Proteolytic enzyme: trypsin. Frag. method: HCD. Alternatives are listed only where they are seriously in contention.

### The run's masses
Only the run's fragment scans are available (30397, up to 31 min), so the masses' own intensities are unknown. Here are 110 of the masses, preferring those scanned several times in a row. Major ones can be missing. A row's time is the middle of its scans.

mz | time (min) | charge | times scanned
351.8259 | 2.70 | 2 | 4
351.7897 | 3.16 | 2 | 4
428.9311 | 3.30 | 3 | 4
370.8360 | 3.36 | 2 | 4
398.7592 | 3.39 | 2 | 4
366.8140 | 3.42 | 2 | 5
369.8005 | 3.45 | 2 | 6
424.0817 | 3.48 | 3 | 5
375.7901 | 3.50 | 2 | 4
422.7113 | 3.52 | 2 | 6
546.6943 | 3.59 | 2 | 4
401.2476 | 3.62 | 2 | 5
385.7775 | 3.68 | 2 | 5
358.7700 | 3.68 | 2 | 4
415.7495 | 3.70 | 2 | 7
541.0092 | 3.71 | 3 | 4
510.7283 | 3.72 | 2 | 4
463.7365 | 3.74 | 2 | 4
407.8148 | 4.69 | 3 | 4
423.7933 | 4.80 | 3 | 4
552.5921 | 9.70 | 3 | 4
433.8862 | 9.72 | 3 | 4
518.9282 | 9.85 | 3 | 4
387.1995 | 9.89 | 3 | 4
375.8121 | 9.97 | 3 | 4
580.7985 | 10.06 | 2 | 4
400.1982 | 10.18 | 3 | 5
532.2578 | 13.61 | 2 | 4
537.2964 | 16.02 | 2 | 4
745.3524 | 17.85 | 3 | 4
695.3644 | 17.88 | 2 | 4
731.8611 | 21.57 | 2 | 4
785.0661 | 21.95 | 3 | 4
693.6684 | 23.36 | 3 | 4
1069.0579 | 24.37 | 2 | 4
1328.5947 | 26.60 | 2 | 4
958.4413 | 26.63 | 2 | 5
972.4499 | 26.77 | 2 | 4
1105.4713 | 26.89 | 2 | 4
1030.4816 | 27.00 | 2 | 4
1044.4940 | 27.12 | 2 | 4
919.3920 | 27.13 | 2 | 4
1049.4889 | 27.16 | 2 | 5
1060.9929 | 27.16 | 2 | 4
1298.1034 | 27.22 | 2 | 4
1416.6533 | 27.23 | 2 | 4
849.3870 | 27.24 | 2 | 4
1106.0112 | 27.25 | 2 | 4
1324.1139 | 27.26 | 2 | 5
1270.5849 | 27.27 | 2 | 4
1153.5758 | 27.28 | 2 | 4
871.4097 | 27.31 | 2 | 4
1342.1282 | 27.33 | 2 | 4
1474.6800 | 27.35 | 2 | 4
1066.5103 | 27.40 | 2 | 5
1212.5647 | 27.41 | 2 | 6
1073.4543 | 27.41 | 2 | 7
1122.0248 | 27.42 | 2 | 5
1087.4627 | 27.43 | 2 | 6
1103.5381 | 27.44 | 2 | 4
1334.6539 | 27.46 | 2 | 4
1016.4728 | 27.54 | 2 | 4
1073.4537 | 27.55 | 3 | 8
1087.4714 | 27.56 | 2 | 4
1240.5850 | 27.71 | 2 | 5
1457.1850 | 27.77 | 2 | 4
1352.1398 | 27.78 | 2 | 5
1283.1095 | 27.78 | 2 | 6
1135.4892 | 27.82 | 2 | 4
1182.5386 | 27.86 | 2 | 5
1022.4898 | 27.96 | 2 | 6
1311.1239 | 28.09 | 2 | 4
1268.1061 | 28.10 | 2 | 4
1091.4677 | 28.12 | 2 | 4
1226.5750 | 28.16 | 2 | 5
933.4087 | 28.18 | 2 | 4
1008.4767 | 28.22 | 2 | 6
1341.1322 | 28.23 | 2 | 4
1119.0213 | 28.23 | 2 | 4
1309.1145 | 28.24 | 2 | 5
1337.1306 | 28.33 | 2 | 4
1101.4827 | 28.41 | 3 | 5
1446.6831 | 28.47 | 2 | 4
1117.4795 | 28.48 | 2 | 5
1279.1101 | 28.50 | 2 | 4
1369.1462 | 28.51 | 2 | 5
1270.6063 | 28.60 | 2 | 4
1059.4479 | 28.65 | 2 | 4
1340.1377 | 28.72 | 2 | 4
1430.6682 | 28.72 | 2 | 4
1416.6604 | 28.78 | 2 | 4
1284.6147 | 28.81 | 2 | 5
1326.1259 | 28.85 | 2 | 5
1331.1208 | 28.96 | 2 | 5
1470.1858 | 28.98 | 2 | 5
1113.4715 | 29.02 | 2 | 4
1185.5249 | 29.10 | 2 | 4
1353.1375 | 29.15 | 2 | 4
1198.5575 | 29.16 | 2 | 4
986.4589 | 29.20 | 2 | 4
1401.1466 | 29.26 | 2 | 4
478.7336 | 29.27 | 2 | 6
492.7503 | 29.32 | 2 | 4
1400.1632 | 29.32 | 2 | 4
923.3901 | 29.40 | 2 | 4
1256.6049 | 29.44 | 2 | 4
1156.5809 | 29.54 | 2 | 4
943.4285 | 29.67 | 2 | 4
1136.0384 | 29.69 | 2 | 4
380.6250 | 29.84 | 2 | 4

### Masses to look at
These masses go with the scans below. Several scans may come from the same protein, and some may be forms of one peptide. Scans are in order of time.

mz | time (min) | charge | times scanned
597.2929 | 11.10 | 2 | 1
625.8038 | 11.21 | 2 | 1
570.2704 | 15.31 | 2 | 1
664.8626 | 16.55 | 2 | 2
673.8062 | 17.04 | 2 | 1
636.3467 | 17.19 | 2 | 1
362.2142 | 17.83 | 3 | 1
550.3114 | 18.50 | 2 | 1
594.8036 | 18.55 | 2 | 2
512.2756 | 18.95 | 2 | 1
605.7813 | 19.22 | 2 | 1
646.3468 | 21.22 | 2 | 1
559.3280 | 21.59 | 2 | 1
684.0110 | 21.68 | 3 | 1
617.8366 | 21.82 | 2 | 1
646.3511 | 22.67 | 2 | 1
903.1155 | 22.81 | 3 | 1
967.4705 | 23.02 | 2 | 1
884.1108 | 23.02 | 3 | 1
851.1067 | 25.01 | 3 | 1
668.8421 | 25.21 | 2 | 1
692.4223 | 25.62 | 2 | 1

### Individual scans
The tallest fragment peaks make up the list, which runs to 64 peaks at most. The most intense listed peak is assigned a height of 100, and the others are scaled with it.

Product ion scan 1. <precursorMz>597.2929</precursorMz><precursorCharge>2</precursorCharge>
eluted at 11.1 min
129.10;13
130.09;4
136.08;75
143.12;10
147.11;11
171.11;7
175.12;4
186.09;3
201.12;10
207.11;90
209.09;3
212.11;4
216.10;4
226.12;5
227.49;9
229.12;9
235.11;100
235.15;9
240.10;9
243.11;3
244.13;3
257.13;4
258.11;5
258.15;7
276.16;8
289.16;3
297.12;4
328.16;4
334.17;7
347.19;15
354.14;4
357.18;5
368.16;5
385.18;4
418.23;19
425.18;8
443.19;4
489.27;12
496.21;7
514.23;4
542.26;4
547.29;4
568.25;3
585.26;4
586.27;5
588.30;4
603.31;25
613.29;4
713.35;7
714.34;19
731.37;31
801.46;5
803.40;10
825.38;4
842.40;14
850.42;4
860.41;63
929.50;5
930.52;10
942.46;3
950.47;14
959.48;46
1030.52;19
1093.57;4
Identified fragments:
| m/z | ion |
|---|---|
| 147.11 | y1 |
| 276.16 | y2 |
| 347.19 | y3 |
| 418.23 | y4 |
| 489.27 | y5 |
| 603.31 | y6 |
| 731.37 | y7 |
| 860.41 | y8 |
| 959.48 | y9 |
| 1030.52 | y10 |
| 235.11 | b2 |
| 334.17 | b3 |
| 129.10 | y1-18 |
| 130.09 | y1-17 |
| 258.15 | y2-18 |
| 713.35 | y7-18 |
| 714.34 | y7-17 |
| 357.18 | y7-18(2+) |
| 842.40 | y8-18 |
| 942.46 | y9-17 |
| 207.11 | a2 |
| 143.12 | AV-28 internal |
| 171.11 | AV internal |
| 186.09 | NA internal |
| 201.12 | VE-28 internal |
| 229.12 | VE internal |
| 243.11 | QN internal |
| 257.13 | NAA internal |
| 258.11 | EQ internal |
| 328.16 | NAAA internal |
| 385.18 | QNAA internal |
| 443.19 | EQNA internal |
| 136.08 | Y immonium |
Proposed peptide: YAVEQNAAAEK
How sure: 0.99

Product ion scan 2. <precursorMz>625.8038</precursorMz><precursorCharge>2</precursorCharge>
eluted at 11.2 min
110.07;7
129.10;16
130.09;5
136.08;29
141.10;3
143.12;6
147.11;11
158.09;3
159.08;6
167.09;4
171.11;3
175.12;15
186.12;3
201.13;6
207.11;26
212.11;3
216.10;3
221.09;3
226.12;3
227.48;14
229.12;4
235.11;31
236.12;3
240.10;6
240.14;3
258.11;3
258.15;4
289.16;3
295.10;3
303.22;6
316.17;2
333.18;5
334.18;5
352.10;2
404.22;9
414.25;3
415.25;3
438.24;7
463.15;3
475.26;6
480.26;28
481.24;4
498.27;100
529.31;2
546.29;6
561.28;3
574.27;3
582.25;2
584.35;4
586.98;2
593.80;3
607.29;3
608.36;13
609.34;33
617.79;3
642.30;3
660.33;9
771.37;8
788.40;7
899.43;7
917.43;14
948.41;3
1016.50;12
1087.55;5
Against scan 1, the neutral mass is about 57.02 Da heavier. Recurring here: that scan's b2, b3 and y1. Shifted by that mass: scan 1's y2 to 333.18, y3 to 404.22, y4 to 475.26, y5 to 546.29, y6 to 660.33.
Identified fragments:
| m/z | ion |
|---|---|
| 147.11 | y1 |
| 333.18 | y2 |
| 404.22 | y3 |
| 475.26 | y4 |
| 546.29 | y5 |
| 660.33 | y6 |
| 788.40 | y7 |
| 917.43 | y8 |
| 1016.50 | y9 |
| 1087.55 | y10 |
| 235.11 | b2 |
| 334.18 | b3 |
| 129.10 | y1-18 |
| 130.09 | y1-17 |
| 771.37 | y7-17 |
| 899.43 | y8-18 |
| 316.17 | b3-18 |
| 207.11 | a2 |
| 136.08 | Y immonium |
Proposed peptide: YAVEQNAAAE(cam)K
How sure: 0.90

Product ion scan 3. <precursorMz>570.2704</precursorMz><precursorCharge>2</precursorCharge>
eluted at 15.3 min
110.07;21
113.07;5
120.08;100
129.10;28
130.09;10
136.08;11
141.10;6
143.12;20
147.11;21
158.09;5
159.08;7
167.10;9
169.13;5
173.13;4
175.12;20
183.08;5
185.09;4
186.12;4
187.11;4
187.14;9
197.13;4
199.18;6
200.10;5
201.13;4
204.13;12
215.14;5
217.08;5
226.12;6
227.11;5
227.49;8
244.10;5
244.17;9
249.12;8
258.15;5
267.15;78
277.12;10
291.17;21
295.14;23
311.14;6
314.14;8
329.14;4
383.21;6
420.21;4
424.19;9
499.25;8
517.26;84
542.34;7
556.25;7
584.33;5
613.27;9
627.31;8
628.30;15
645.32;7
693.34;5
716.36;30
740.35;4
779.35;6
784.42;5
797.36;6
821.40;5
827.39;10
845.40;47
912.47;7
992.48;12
Identified fragments:
| m/z | ion |
|---|---|
| 147.11 | y1 |
| 204.13 | y2 |
| 291.17 | y3 |
| 420.21 | y4 |
| 517.26 | y5 |
| 645.32 | y6 |
| 716.36 | y7 |
| 845.40 | y8 |
| 992.48 | y9 |
| 295.14 | b2 |
| 424.19 | b3 |
| 129.10 | y1-18 |
| 130.09 | y1-17 |
| 186.12 | y2-18 |
| 187.11 | y2-17 |
| 499.25 | y5-18 |
| 627.31 | y6-18 |
| 628.30 | y6-17 |
| 827.39 | y8-18 |
| 267.15 | a2 |
| 200.10 | AQ internal |
| 217.08 | ES internal |
| 227.11 | PE internal |
| 249.12 | FE-28 internal |
| 277.12 | FE internal |
| 311.14 | EAQ-18 internal |
| 314.14 | PES internal |
| 329.14 | EAQ internal |
| 120.08 | F immonium |
Proposed peptide: FFEAQPESGK
How sure: 0.99

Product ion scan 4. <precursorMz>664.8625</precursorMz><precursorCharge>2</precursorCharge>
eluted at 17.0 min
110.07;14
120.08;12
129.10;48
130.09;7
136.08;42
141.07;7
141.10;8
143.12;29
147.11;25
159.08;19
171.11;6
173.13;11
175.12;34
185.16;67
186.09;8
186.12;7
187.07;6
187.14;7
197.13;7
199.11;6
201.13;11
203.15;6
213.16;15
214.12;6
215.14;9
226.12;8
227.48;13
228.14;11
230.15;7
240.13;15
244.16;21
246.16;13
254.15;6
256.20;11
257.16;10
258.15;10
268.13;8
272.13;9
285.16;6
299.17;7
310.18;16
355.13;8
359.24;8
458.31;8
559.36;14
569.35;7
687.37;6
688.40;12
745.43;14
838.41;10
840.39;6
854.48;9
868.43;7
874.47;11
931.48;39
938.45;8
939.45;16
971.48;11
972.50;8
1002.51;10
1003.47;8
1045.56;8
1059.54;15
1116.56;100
Identified fragments:
| m/z | ion |
|---|---|
| 175.12 | y1 |
| 246.16 | y2 |
| 359.24 | y3 |
| 458.31 | y4 |
| 559.36 | y5 |
| 688.40 | y6 |
| 874.47 | y7 |
| 931.48 | y8 |
| 1059.54 | y10 |
| 1116.56 | y11 |
| 213.16 | b2 |
| 185.16 | a2 |
| 186.09 | GGA internal |
| 214.12 | VGG internal |
Proposed peptide: LVGGAGE(cam)ETVIAR
How sure: 0.60
Other contenders: LVGGAGEE(cam)TVIAR, 0.15
The site of the modification is ambiguous.

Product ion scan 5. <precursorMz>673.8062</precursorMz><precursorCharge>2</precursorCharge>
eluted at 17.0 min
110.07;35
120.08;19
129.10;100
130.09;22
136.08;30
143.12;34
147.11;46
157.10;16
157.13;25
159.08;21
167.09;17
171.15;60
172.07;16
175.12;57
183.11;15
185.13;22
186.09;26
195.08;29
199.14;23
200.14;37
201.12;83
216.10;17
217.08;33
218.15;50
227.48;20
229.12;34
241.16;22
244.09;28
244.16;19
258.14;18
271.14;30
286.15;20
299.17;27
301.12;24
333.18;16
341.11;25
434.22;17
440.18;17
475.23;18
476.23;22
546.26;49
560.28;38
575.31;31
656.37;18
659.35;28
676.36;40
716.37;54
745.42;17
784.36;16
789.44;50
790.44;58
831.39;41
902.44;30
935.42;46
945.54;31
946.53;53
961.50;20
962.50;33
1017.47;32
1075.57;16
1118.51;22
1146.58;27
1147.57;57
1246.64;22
Identified fragments:
| m/z | ion |
|---|---|
| 175.12 | y1 |
| 475.23 | y4 |
| 546.26 | y5 |
| 659.35 | y6 |
| 716.37 | y7 |
| 831.39 | y8 |
| 902.44 | y9 |
| 1017.47 | y10 |
| 1118.51 | y11 |
| 229.12 | b2 |
| 286.15 | y2-18 |
| 201.12 | a2 |
| 244.09 | AN(deam)G internal |
| 299.17 | GIAG internal |
| 301.12 | GNE internal |
Proposed peptide: DLTDAN(deam)GIAGNER
How sure: 0.90

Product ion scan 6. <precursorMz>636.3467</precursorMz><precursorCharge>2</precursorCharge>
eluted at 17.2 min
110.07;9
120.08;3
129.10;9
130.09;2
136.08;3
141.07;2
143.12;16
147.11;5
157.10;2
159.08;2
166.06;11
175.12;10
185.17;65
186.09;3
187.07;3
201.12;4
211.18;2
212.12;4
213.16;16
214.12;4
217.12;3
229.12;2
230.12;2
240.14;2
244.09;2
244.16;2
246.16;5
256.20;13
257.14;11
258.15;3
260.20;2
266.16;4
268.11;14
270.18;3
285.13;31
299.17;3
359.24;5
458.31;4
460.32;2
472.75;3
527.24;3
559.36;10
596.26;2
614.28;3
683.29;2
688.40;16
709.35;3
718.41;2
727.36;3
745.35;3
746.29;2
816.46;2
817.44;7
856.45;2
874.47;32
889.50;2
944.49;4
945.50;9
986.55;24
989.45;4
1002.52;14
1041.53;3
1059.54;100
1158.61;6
Identified fragments:
| m/z | ion |
|---|---|
| 175.12 | y1 |
| 246.16 | y2 |
| 359.24 | y3 |
| 458.31 | y4 |
| 559.36 | y5 |
| 688.40 | y6 |
| 817.44 | y7 |
| 874.47 | y8 |
| 945.50 | y9 |
| 1002.52 | y10 |
| 1059.54 | y11 |
| 1158.61 | y12 |
| 213.16 | b2 |
| 270.18 | b3 |
| 856.45 | y8-18 |
| 1041.53 | y11-18 |
| 185.17 | a2 |
| 129.10 | VG-28 internal |
| 157.10 | VG internal |
| 159.08 | GE-28 internal |
| 186.09 | GGA internal |
| 187.07 | GE internal |
| 201.12 | TV internal |
| 214.12 | VGG internal |
Proposed peptide: LVGGAGEETVIAR
How sure: 0.90

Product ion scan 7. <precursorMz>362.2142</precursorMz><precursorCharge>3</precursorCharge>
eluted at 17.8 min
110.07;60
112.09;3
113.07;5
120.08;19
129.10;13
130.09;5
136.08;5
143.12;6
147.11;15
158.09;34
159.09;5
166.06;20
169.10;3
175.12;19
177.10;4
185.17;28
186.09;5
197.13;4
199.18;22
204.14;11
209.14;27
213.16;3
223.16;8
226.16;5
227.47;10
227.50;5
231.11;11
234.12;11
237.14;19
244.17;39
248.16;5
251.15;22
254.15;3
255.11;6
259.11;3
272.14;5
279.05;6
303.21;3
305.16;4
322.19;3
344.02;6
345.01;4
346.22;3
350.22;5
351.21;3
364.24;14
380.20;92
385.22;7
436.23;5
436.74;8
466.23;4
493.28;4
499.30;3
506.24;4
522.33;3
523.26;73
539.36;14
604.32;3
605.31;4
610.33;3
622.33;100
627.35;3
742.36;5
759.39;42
Identified fragments:
| m/z | ion |
|---|---|
| 175.12 | y1 |
| 322.19 | y2 |
| 436.23 | y3 |
| 523.26 | y4 |
| 622.33 | y5 |
| 759.39 | y6 |
| 380.20 | y6(2+) |
| 436.74 | y7(2+) |
| 493.28 | y8(2+) |
| 213.16 | b2 |
| 158.09 | y1-17 |
| 305.16 | y2-17 |
| 506.24 | y4-17 |
| 604.32 | y5-18 |
| 605.31 | y5-17 |
| 742.36 | y6-17 |
| 185.17 | a2 |
| 209.14 | HV-28 internal |
| 223.16 | IH-28 internal |
| 237.14 | HV internal |
| 251.15 | IH internal |
| 350.22 | IHV internal |
| 364.24 | LIH internal |
| 110.07 | H immonium |
| 112.09 | R-17 immonium |
| 120.08 | F immonium |
Proposed peptide: VLIHVSNFR
How sure: 0.99

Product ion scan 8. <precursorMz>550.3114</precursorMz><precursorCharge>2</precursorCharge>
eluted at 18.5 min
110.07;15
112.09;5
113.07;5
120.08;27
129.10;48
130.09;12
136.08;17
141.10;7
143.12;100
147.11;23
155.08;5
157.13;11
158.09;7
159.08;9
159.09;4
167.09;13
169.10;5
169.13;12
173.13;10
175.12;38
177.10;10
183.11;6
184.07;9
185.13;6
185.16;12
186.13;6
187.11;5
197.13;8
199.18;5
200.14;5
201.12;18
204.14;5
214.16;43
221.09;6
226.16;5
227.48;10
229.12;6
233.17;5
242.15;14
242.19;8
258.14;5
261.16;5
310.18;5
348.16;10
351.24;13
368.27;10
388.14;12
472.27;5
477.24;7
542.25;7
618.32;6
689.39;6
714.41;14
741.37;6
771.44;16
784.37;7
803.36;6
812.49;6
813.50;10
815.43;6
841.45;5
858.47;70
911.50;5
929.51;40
Identified fragments:
| m/z | ion |
|---|---|
| 175.12 | y1 |
| 714.41 | y6 |
| 771.44 | y7 |
| 858.47 | y8 |
| 929.51 | y9 |
| 242.15 | b2 |
| 158.09 | y1-17 |
| 841.45 | y8-17 |
| 911.50 | y9-18 |
| 143.12 | a1 |
| 214.16 | a2 |
| 155.08 | GP internal |
| 159.08 | AS internal |
| 173.13 | LS-28 internal |
| 183.11 | LS-18 internal |
| 201.12 | LS internal |
| 112.09 | R-17 immonium |
Proposed peptide: (cam)-IASGPEILSR
How sure: 0.75

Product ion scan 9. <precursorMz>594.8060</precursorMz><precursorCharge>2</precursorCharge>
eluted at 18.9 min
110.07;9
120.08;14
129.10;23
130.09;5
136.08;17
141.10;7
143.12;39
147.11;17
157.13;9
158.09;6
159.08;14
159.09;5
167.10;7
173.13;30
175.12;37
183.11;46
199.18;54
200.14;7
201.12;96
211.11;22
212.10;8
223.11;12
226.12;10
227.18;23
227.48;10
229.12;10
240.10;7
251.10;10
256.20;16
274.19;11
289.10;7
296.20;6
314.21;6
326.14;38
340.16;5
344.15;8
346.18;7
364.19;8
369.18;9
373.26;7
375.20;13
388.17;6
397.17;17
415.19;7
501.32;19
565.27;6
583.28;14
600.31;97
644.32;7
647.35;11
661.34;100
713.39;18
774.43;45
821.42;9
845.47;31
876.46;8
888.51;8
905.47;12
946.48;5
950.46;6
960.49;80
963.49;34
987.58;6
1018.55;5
Identified fragments:
| m/z | ion |
|---|---|
| 175.12 | y1 |
| 274.19 | y2 |
| 373.26 | y3 |
| 501.32 | y4 |
| 661.34 | y5 |
| 774.43 | y6 |
| 845.47 | y7 |
| 960.49 | y8 |
| 229.12 | b2 |
| 344.15 | b3 |
| 415.19 | b4 |
| 158.09 | y1-17 |
| 644.32 | y5-17 |
| 211.11 | b2-18 |
| 326.14 | b3-18 |
| 397.17 | b4-18 |
| 201.12 | a2 |
| 289.10 | C(cam)Q internal |
| 388.17 | C(cam)QV internal |
Proposed peptide: EVDAIC(cam)QVVR
How sure: 0.99
Further peaks fit a co-eluting peptide: LLSYLPQNNK, charge 2, m/z 595.33; its peaks: y1 147.11, b2 227.18, b3 314.21, y3 375.20, y5 600.31, y6 713.39, y7 876.46, y8 963.49

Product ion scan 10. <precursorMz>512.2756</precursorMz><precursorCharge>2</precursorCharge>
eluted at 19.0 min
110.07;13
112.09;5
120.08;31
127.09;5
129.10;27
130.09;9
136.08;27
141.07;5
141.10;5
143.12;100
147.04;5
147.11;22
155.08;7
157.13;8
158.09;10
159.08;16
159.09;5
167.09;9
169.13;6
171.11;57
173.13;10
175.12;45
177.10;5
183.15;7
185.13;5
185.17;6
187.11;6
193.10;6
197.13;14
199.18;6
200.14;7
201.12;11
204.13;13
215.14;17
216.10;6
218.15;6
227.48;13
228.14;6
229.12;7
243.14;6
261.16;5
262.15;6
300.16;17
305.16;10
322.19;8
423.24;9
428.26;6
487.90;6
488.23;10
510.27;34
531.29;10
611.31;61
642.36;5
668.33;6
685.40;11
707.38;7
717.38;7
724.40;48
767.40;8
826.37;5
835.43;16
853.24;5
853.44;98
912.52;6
Identified fragments:
| m/z | ion |
|---|---|
| 175.12 | y1 |
| 322.19 | y2 |
| 423.24 | y3 |
| 510.27 | y4 |
| 611.31 | y5 |
| 724.40 | y6 |
| 853.44 | y7 |
| 171.11 | b2 |
| 300.16 | b3 |
| 158.09 | y1-17 |
| 305.16 | y2-17 |
| 707.38 | y6-17 |
| 835.43 | y7-18 |
| 143.12 | a2 |
| 197.13 | LT-18 internal |
| 215.14 | LT internal |
| 112.09 | R-17 immonium |
| 120.08 | F immonium |
Proposed peptide: AVELTSTFR
How sure: 0.99

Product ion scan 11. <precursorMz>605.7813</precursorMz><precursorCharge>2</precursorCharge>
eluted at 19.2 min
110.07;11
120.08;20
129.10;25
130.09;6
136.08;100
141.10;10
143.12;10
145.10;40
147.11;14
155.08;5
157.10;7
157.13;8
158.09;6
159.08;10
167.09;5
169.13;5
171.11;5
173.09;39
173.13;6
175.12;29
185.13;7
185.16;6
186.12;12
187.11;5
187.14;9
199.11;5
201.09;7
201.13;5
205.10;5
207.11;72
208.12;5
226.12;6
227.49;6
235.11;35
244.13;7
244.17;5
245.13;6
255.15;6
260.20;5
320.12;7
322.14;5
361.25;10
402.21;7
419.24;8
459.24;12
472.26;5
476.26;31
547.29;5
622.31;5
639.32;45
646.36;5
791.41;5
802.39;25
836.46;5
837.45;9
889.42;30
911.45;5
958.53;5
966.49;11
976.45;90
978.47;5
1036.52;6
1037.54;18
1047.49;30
Identified fragments:
| m/z | ion |
|---|---|
| 175.12 | y1 |
| 419.24 | y3 |
| 476.26 | y4 |
| 639.32 | y5 |
| 802.39 | y6 |
| 889.42 | y7 |
| 976.45 | y8 |
| 1047.49 | y9 |
| 235.11 | b2 |
| 322.14 | b3 |
| 158.09 | y1-17 |
| 402.21 | y3-17 |
| 459.24 | y4-17 |
| 207.11 | a2 |
| 155.08 | GP internal |
| 159.08 | AS internal |
| 120.08 | F immonium |
| 136.08 | Y immonium |
Proposed peptide: YASSYYGPFR
How sure: 0.99

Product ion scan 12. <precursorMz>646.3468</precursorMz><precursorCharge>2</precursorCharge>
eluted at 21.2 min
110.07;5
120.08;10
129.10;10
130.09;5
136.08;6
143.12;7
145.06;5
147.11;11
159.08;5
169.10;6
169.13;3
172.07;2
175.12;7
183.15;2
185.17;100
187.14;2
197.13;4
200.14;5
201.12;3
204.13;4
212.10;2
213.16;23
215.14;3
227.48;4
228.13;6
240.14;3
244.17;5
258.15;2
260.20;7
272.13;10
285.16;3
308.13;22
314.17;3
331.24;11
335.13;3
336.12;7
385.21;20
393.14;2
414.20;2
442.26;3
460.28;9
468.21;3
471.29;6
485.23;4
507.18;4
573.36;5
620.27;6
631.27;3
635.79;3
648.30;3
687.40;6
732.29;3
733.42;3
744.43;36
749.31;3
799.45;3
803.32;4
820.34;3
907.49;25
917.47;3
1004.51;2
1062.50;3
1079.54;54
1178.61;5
Identified fragments:
| m/z | ion |
|---|---|
| 147.11 | y1 |
| 260.20 | y2 |
| 331.24 | y3 |
| 460.28 | y4 |
| 573.36 | y5 |
| 687.40 | y6 |
| 744.43 | y7 |
| 907.49 | y8 |
| 1079.54 | y9 |
| 1178.61 | y10 |
| 213.16 | b2 |
| 385.21 | b3 |
| 129.10 | y1-18 |
| 130.09 | y1-17 |
| 442.26 | y4-18 |
| 1062.50 | y9-17 |
| 185.17 | a2 |
| 172.07 | GN internal |
| 200.14 | NL-28 internal |
| 228.13 | NL internal |
| 272.13 | VD(cam) internal |
| 285.16 | GNL internal |
| 308.13 | D(cam)Y-28 internal |
| 314.17 | LEA internal |
| 335.13 | YGN internal |
| 336.12 | D(cam)Y internal |
| 393.14 | D(cam)YG internal |
| 414.20 | GNLE internal |
| 507.18 | D(cam)YGN internal |
| 136.08 | Y immonium |
Proposed peptide: LVD(cam)YGNLEALK
How sure: 0.90

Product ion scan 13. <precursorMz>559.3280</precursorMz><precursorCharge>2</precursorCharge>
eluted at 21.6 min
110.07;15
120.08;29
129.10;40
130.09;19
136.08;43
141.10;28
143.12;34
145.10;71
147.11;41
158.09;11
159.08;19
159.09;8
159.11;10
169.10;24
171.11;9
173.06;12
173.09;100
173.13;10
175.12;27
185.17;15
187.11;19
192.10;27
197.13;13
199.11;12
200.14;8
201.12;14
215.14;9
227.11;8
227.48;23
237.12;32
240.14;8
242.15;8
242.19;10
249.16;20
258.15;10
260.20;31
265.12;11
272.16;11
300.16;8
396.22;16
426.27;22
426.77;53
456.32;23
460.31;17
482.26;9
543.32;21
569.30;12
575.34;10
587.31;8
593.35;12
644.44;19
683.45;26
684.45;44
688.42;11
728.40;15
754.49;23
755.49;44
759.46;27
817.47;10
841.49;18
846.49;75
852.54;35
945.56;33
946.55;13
Identified fragments:
| m/z | ion |
|---|---|
| 147.11 | y1 |
| 260.20 | y2 |
| 456.32 | y4 |
| 683.45 | y7 |
| 754.49 | y8 |
| 426.27 | y9(2+) |
| 265.12 | b2 |
| 129.10 | y1-18 |
| 130.09 | y1-17 |
| 242.19 | y2-18 |
| 237.12 | a2 |
| 136.08 | Y immonium |
| 426.77 | y9(2+) isotope |
| 684.45 | y7 isotope |
| 755.49 | y8 isotope |
Proposed peptide: YTPAGGLPVLK isolated at M+2
How sure: 0.99

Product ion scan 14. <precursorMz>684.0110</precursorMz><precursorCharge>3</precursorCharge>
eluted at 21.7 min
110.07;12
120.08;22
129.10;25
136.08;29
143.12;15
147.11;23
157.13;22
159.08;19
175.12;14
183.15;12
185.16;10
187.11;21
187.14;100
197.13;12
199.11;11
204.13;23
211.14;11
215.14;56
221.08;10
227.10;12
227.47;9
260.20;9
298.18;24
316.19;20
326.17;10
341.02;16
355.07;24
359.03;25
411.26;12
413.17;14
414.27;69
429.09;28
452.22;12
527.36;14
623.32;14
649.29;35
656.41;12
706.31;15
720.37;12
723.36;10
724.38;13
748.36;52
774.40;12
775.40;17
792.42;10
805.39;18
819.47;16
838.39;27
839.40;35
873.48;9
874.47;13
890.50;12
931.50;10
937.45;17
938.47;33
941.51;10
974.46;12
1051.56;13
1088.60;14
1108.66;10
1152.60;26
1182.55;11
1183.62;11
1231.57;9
Identified fragments:
| m/z | ion |
|---|---|
| 147.11 | y1 |
| 204.13 | y2 |
| 414.27 | y4 |
| 527.36 | y5 |
| 656.41 | y6 |
| 819.47 | y7 |
| 890.50 | y8 |
| 649.29 | b5 |
| 748.36 | b6 |
| 974.46 | b8 |
| 1231.57 | b10 |
| 129.10 | y1-18 |
| 187.11 | y2-17 |
| 873.48 | y8-17 |
| 720.37 | a6 |
| 326.17 | EVP internal |
| 413.17 | PEE(cam) internal |
| 120.08 | F immonium |
| 136.08 | Y immonium |
Proposed peptide: SFREEVPEE(cam)AYEIPLGK
How sure: 0.60

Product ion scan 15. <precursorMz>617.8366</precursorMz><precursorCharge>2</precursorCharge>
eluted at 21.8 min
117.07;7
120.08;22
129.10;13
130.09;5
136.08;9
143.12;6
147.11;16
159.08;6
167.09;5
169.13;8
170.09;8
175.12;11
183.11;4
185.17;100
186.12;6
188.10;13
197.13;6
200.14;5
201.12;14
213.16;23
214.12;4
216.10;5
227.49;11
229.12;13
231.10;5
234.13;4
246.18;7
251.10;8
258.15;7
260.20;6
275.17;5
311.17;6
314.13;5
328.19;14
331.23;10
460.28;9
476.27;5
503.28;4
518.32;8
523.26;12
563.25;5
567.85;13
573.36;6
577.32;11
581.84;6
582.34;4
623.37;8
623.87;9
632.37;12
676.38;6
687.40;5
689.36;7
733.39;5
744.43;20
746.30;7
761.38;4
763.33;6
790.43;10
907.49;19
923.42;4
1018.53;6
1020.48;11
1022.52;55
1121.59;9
Against scan 12, the neutral mass is about 57.02 Da lighter. The peaks in common include that scan's b2, y1, y2, y3, y4, y5, y7 and y8. Shifted by that mass: that scan's b3 to 328.19, y9 to 1022.52, y10 to 1121.59.
Identified fragments:
| m/z | ion |
|---|---|
| 147.11 | y1 |
| 260.20 | y2 |
| 331.23 | y3 |
| 460.28 | y4 |
| 573.36 | y5 |
| 744.43 | y7 |
| 907.49 | y8 |
| 1022.52 | y9 |
| 1121.59 | y10 |
| 213.16 | b2 |
| 328.19 | b3 |
| 129.10 | y1-18 |
| 130.09 | y1-17 |
| 185.17 | a2 |
| 136.08 | Y immonium |
Proposed peptide: LVDYGNLEALK
How sure: 0.99

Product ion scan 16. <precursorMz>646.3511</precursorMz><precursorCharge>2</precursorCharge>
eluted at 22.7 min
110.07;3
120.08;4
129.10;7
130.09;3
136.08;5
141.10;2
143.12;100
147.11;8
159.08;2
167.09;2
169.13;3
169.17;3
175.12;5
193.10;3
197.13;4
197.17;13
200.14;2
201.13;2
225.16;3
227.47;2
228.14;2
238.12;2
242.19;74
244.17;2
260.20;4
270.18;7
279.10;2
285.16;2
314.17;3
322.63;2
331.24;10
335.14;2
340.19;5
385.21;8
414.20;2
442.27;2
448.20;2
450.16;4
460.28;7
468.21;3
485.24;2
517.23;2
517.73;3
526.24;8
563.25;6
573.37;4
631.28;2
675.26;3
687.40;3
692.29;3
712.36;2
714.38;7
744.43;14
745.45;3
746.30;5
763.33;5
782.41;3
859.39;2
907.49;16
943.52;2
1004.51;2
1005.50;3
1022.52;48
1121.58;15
Same precursor as scan 12. A modification may sit on another residue here, which would move the fragments between the two sites. Shared peaks include that scan's y1, y2, y3, y4, y5, y6, y7 and y8.
Identified fragments:
| m/z | ion |
|---|---|
| 147.11 | y1 |
| 260.20 | y2 |
| 331.24 | y3 |
| 460.28 | y4 |
| 573.37 | y5 |
| 687.40 | y6 |
| 744.43 | y7 |
| 907.49 | y8 |
| 1022.52 | y9 |
| 1121.58 | y10 |
| 270.18 | b2 |
| 385.21 | b3 |
| 129.10 | y1-18 |
| 130.09 | y1-17 |
| 442.27 | y4-18 |
| 1004.51 | y9-18 |
| 143.12 | a1 |
| 242.19 | a2 |
| 200.14 | NL-28 internal |
| 228.14 | NL internal |
| 279.10 | DY internal |
| 285.16 | GNL internal |
| 314.17 | LEA internal |
| 335.14 | YGN internal |
| 414.20 | GNLE internal |
| 450.16 | DYGN internal |
| 136.08 | Y immonium |
Proposed peptide: (cam)-LVDYGNLEALK
How sure: 0.80

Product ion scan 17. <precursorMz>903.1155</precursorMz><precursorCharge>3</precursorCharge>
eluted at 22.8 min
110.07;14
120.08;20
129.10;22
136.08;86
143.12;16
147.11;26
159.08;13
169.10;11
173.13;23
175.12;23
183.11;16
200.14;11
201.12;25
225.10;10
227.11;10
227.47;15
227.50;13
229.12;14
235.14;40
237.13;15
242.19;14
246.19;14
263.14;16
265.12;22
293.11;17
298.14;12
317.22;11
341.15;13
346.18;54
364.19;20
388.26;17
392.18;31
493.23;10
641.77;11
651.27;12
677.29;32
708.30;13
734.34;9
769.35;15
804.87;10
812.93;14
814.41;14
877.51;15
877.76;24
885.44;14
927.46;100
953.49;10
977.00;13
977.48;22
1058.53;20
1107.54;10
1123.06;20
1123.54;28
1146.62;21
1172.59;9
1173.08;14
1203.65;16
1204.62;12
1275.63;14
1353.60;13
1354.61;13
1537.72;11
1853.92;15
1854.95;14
Identified fragments:
| m/z | ion |
|---|---|
| 147.11 | y1 |
| 246.19 | y2 |
| 317.22 | y3 |
| 388.26 | y4 |
| 1203.65 | y11 |
| 814.41 | y15(2+) |
| 1853.92 | y17 |
| 927.46 | y17(2+) |
| 977.00 | y18(2+) |
| 1058.53 | y19(2+) |
| 1123.06 | y20(2+) |
| 1172.59 | y21(2+) |
| 201.12 | b2 |
| 364.19 | b3 |
| 129.10 | y1-18 |
| 183.11 | b2-18 |
| 346.18 | b3-18 |
| 173.13 | a2 |
| 227.11 | PE internal |
| 229.12 | VE internal |
| 235.14 | YV-28 internal |
| 237.13 | TY-28 internal |
| 263.14 | YV internal |
| 265.12 | TY internal |
| 293.11 | EY internal |
| 298.14 | PEA internal |
| 392.18 | YVE internal |
| 493.23 | TYVE internal |
| 110.07 | H immonium |
| 136.08 | Y immonium |
Proposed peptide: VTYVEYVPEATDHPNYE(cam)AAIAAVK
How sure: 0.25
Other contenders: VTYVEYVPEATD(cam)HPNYEAAIAAVK, 0.20; VTYVEYVPEATDH(cam)PNYEAAIAAVK, 0.20
The site of the modification is ambiguous.

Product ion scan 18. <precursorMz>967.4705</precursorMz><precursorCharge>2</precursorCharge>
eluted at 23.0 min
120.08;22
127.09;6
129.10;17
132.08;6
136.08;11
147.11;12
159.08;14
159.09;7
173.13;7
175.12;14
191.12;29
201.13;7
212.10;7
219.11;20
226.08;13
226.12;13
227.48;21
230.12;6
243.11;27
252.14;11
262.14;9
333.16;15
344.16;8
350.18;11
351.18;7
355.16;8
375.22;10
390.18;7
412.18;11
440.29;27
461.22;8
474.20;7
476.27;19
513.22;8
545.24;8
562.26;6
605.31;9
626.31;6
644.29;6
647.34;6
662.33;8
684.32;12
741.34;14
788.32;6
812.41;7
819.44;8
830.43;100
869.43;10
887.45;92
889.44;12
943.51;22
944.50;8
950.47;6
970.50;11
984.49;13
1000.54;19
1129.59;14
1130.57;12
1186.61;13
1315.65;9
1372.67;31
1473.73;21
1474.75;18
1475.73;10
Identified fragments:
| m/z | ion |
|---|---|
| 147.11 | y1 |
| 262.14 | y2 |
| 375.22 | y3 |
| 476.27 | y4 |
| 605.31 | y5 |
| 830.43 | y7 |
| 943.51 | y8 |
| 1129.59 | y9 |
| 1315.65 | y10 |
| 1372.67 | y11 |
| 1473.73 | y12 |
| 219.11 | b2 |
| 333.16 | b3 |
| 461.22 | b4 |
| 562.26 | b5 |
| 129.10 | y1-18 |
| 812.41 | y7-18 |
| 545.24 | b5-17 |
| 788.32 | b7-17 |
| 191.12 | a2 |
| 159.08 | TG internal |
| 212.10 | QT-18 internal |
| 226.12 | PQ internal |
| 230.12 | QT internal |
| 243.11 | NQ internal |
| 344.16 | NQT internal |
| 355.16 | PQE internal |
| 390.18 | FNQ internal |
| 684.32 | PQETLD internal |
| 120.08 | F immonium |
| 159.09 | W immonium |
Proposed peptide: AFNQTGE(cam)WLPQETLDK
How sure: 0.70
Other contenders: AFNQTGEWLPQE(cam)TLDK, 0.05
The site of the modification is ambiguous.

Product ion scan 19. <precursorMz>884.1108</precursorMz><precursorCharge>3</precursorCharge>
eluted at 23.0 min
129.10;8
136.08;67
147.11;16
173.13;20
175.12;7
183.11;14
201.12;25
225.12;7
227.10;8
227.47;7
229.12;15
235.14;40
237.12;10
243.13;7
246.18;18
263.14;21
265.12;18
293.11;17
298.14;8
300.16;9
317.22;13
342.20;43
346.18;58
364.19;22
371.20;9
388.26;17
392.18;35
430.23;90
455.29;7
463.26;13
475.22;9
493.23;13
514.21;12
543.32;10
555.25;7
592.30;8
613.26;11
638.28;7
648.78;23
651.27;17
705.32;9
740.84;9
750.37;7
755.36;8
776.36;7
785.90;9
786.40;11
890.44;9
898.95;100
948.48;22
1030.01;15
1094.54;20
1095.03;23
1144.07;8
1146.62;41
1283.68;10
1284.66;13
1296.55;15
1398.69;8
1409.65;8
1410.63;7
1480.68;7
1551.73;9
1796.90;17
Identified fragments:
| m/z | ion |
|---|---|
| 147.11 | y1 |
| 246.18 | y2 |
| 317.22 | y3 |
| 388.26 | y4 |
| 1146.62 | y11 |
| 1283.68 | y12 |
| 1398.69 | y13 |
| 750.37 | y14(2+) |
| 785.90 | y15(2+) |
| 1796.90 | y17 |
| 898.95 | y17(2+) |
| 948.48 | y18(2+) |
| 1030.01 | y19(2+) |
| 1094.54 | y20(2+) |
| 1144.07 | y21(2+) |
| 201.12 | b2 |
| 364.19 | b3 |
| 463.26 | b4 |
| 592.30 | b5 |
| 755.36 | b6 |
| 129.10 | y1-18 |
| 890.44 | y17-17(2+) |
| 183.11 | b2-18 |
| 346.18 | b3-18 |
| 173.13 | a2 |
| 227.10 | PE internal |
| 229.12 | VE internal |
| 235.14 | YV-28 internal |
| 237.12 | TY-28 internal |
| 263.14 | YV internal |
| 265.12 | TY internal |
| 293.11 | EY internal |
| 298.14 | PEA internal |
| 392.18 | YVE internal |
| 493.23 | TYVE internal |
| 514.21 | PEATD internal |
| 555.25 | YVEY internal |
| 651.27 | PEATDH internal |
| 136.08 | Y immonium |
| 786.40 | y15(2+) isotope |
Proposed peptide: VTYVEYVPEATDHPNYEAAIAAVK
How sure: 0.99

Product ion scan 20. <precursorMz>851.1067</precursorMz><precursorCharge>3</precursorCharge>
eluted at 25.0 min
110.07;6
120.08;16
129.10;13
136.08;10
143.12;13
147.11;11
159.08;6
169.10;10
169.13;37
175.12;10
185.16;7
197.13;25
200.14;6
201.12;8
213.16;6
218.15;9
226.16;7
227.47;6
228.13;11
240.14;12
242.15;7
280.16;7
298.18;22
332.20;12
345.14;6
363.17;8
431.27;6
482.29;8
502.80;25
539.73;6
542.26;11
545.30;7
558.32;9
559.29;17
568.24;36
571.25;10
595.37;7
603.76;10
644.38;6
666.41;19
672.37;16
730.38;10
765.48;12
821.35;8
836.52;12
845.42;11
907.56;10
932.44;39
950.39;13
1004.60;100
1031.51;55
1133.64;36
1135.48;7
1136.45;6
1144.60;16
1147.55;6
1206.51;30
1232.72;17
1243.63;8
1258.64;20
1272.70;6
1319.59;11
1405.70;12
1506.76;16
Identified fragments:
| m/z | ion |
|---|---|
| 175.12 | y1 |
| 482.29 | y4 |
| 595.37 | y5 |
| 666.41 | y6 |
| 765.48 | y7 |
| 836.52 | y8 |
| 907.56 | y9 |
| 1004.60 | y10 |
| 502.80 | y10(2+) |
| 1133.64 | y11 |
| 1232.72 | y12 |
| 571.25 | b5 |
| 821.35 | b7 |
| 950.39 | b8 |
| 1135.48 | b10 |
| 1206.51 | b11 |
| 1319.59 | b12 |
| 558.32 | y11-18(2+) |
| 845.42 | precursor-17(3+) |
| 240.14 | PAA internal |
| 242.15 | GAL internal |
| 110.07 | H immonium |
| 136.08 | Y immonium |
Proposed peptide: (carb)-MPEGLSYEQGALVEPAAVALHAVR
How sure: 0.70

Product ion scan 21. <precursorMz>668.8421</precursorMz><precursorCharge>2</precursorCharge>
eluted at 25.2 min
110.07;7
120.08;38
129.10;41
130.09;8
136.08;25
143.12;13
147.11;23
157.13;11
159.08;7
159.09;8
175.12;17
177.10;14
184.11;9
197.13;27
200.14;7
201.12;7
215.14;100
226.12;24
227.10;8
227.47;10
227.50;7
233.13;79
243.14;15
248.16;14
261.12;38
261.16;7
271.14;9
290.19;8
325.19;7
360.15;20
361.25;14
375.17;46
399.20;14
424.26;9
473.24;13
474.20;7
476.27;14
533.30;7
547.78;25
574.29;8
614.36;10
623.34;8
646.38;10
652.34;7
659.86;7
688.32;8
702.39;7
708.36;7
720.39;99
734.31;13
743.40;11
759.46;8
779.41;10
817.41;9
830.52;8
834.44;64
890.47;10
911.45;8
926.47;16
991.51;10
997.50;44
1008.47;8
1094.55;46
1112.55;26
Identified fragments:
| m/z | ion |
|---|---|
| 147.11 | y1 |
| 248.16 | y2 |
| 361.25 | y3 |
| 476.27 | y4 |
| 623.34 | y5 |
| 720.39 | y6 |
| 834.44 | y7 |
| 997.50 | y8 |
| 1094.55 | y9 |
| 547.78 | y9(2+) |
| 243.14 | b2 |
| 129.10 | y1-18 |
| 130.09 | y1-17 |
| 702.39 | y6-18 |
| 817.41 | y7-17 |
| 215.14 | a2 |
| 233.13 | PY-28 internal |
| 261.12 | PY internal |
| 375.17 | PYN internal |
| 473.24 | PFDL internal |
| 474.20 | NPFD internal |
| 574.29 | PFDLT internal |
| 120.08 | F immonium |
| 136.08 | Y immonium |
Proposed peptide: ELPYNPFDLTK
How sure: 0.99

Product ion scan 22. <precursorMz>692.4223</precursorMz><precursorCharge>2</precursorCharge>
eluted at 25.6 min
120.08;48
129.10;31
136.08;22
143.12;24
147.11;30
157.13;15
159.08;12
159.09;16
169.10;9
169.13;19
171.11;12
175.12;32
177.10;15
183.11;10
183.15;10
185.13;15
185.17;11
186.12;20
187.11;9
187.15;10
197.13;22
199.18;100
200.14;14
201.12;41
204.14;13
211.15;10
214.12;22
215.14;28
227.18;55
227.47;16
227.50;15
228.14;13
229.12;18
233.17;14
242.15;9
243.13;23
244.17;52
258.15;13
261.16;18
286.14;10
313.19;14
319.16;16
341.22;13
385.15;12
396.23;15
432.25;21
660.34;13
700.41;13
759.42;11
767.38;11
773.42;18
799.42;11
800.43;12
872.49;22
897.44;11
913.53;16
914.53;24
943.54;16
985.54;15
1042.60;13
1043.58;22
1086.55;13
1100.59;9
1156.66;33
Identified fragments:
| m/z | ion |
|---|---|
| 147.11 | y1 |
| 244.17 | y2 |
| 913.53 | y8 |
| 1042.60 | y9 |
| 227.18 | b2 |
| 129.10 | y1-18 |
| 199.18 | a2 |
| 914.53 | y8 isotope |
Proposed peptide: LILETLENVLPK isolated at M+2
How sure: 0.65

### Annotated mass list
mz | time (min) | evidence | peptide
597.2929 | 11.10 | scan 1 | YAVEQNAAAEK
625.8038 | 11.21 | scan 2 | YAVEQNAAAE(cam)K
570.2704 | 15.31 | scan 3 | FFEAQPESGK
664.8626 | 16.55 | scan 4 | LVGGAGE(cam)ETVIAR (uncertain)
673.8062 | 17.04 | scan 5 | DLTDAN(deam)GIAGNER
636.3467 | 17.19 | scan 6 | LVGGAGEETVIAR
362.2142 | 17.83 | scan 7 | VLIHVSNFR
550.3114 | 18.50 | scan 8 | (cam)-IASGPEILSR (uncertain)
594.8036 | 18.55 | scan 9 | EVDAIC(cam)QVVR
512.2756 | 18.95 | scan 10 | AVELTSTFR
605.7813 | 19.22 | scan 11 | YASSYYGPFR
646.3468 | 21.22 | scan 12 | LVD(cam)YGNLEALK
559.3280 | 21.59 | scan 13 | YTPAGGLPVLK isolated at M+2
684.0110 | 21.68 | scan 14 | SFREEVPEE(cam)AYEIPLGK (uncertain)
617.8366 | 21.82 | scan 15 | LVDYGNLEALK
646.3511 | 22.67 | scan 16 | (cam)-LVDYGNLEALK (uncertain)
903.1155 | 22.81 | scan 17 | VTYVEYVPEATDHPNYE(cam)AAIAAVK (only a guess)
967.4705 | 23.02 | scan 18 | AFNQTGE(cam)WLPQETLDK (uncertain)
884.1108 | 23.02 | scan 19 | VTYVEYVPEATDHPNYEAAIAAVK
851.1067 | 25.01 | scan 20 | (carb)-MPEGLSYEQGALVEPAAVALHAVR (uncertain)
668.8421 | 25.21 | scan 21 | ELPYNPFDLTK
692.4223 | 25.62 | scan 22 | LILETLENVLPK isolated at M+2 (uncertain)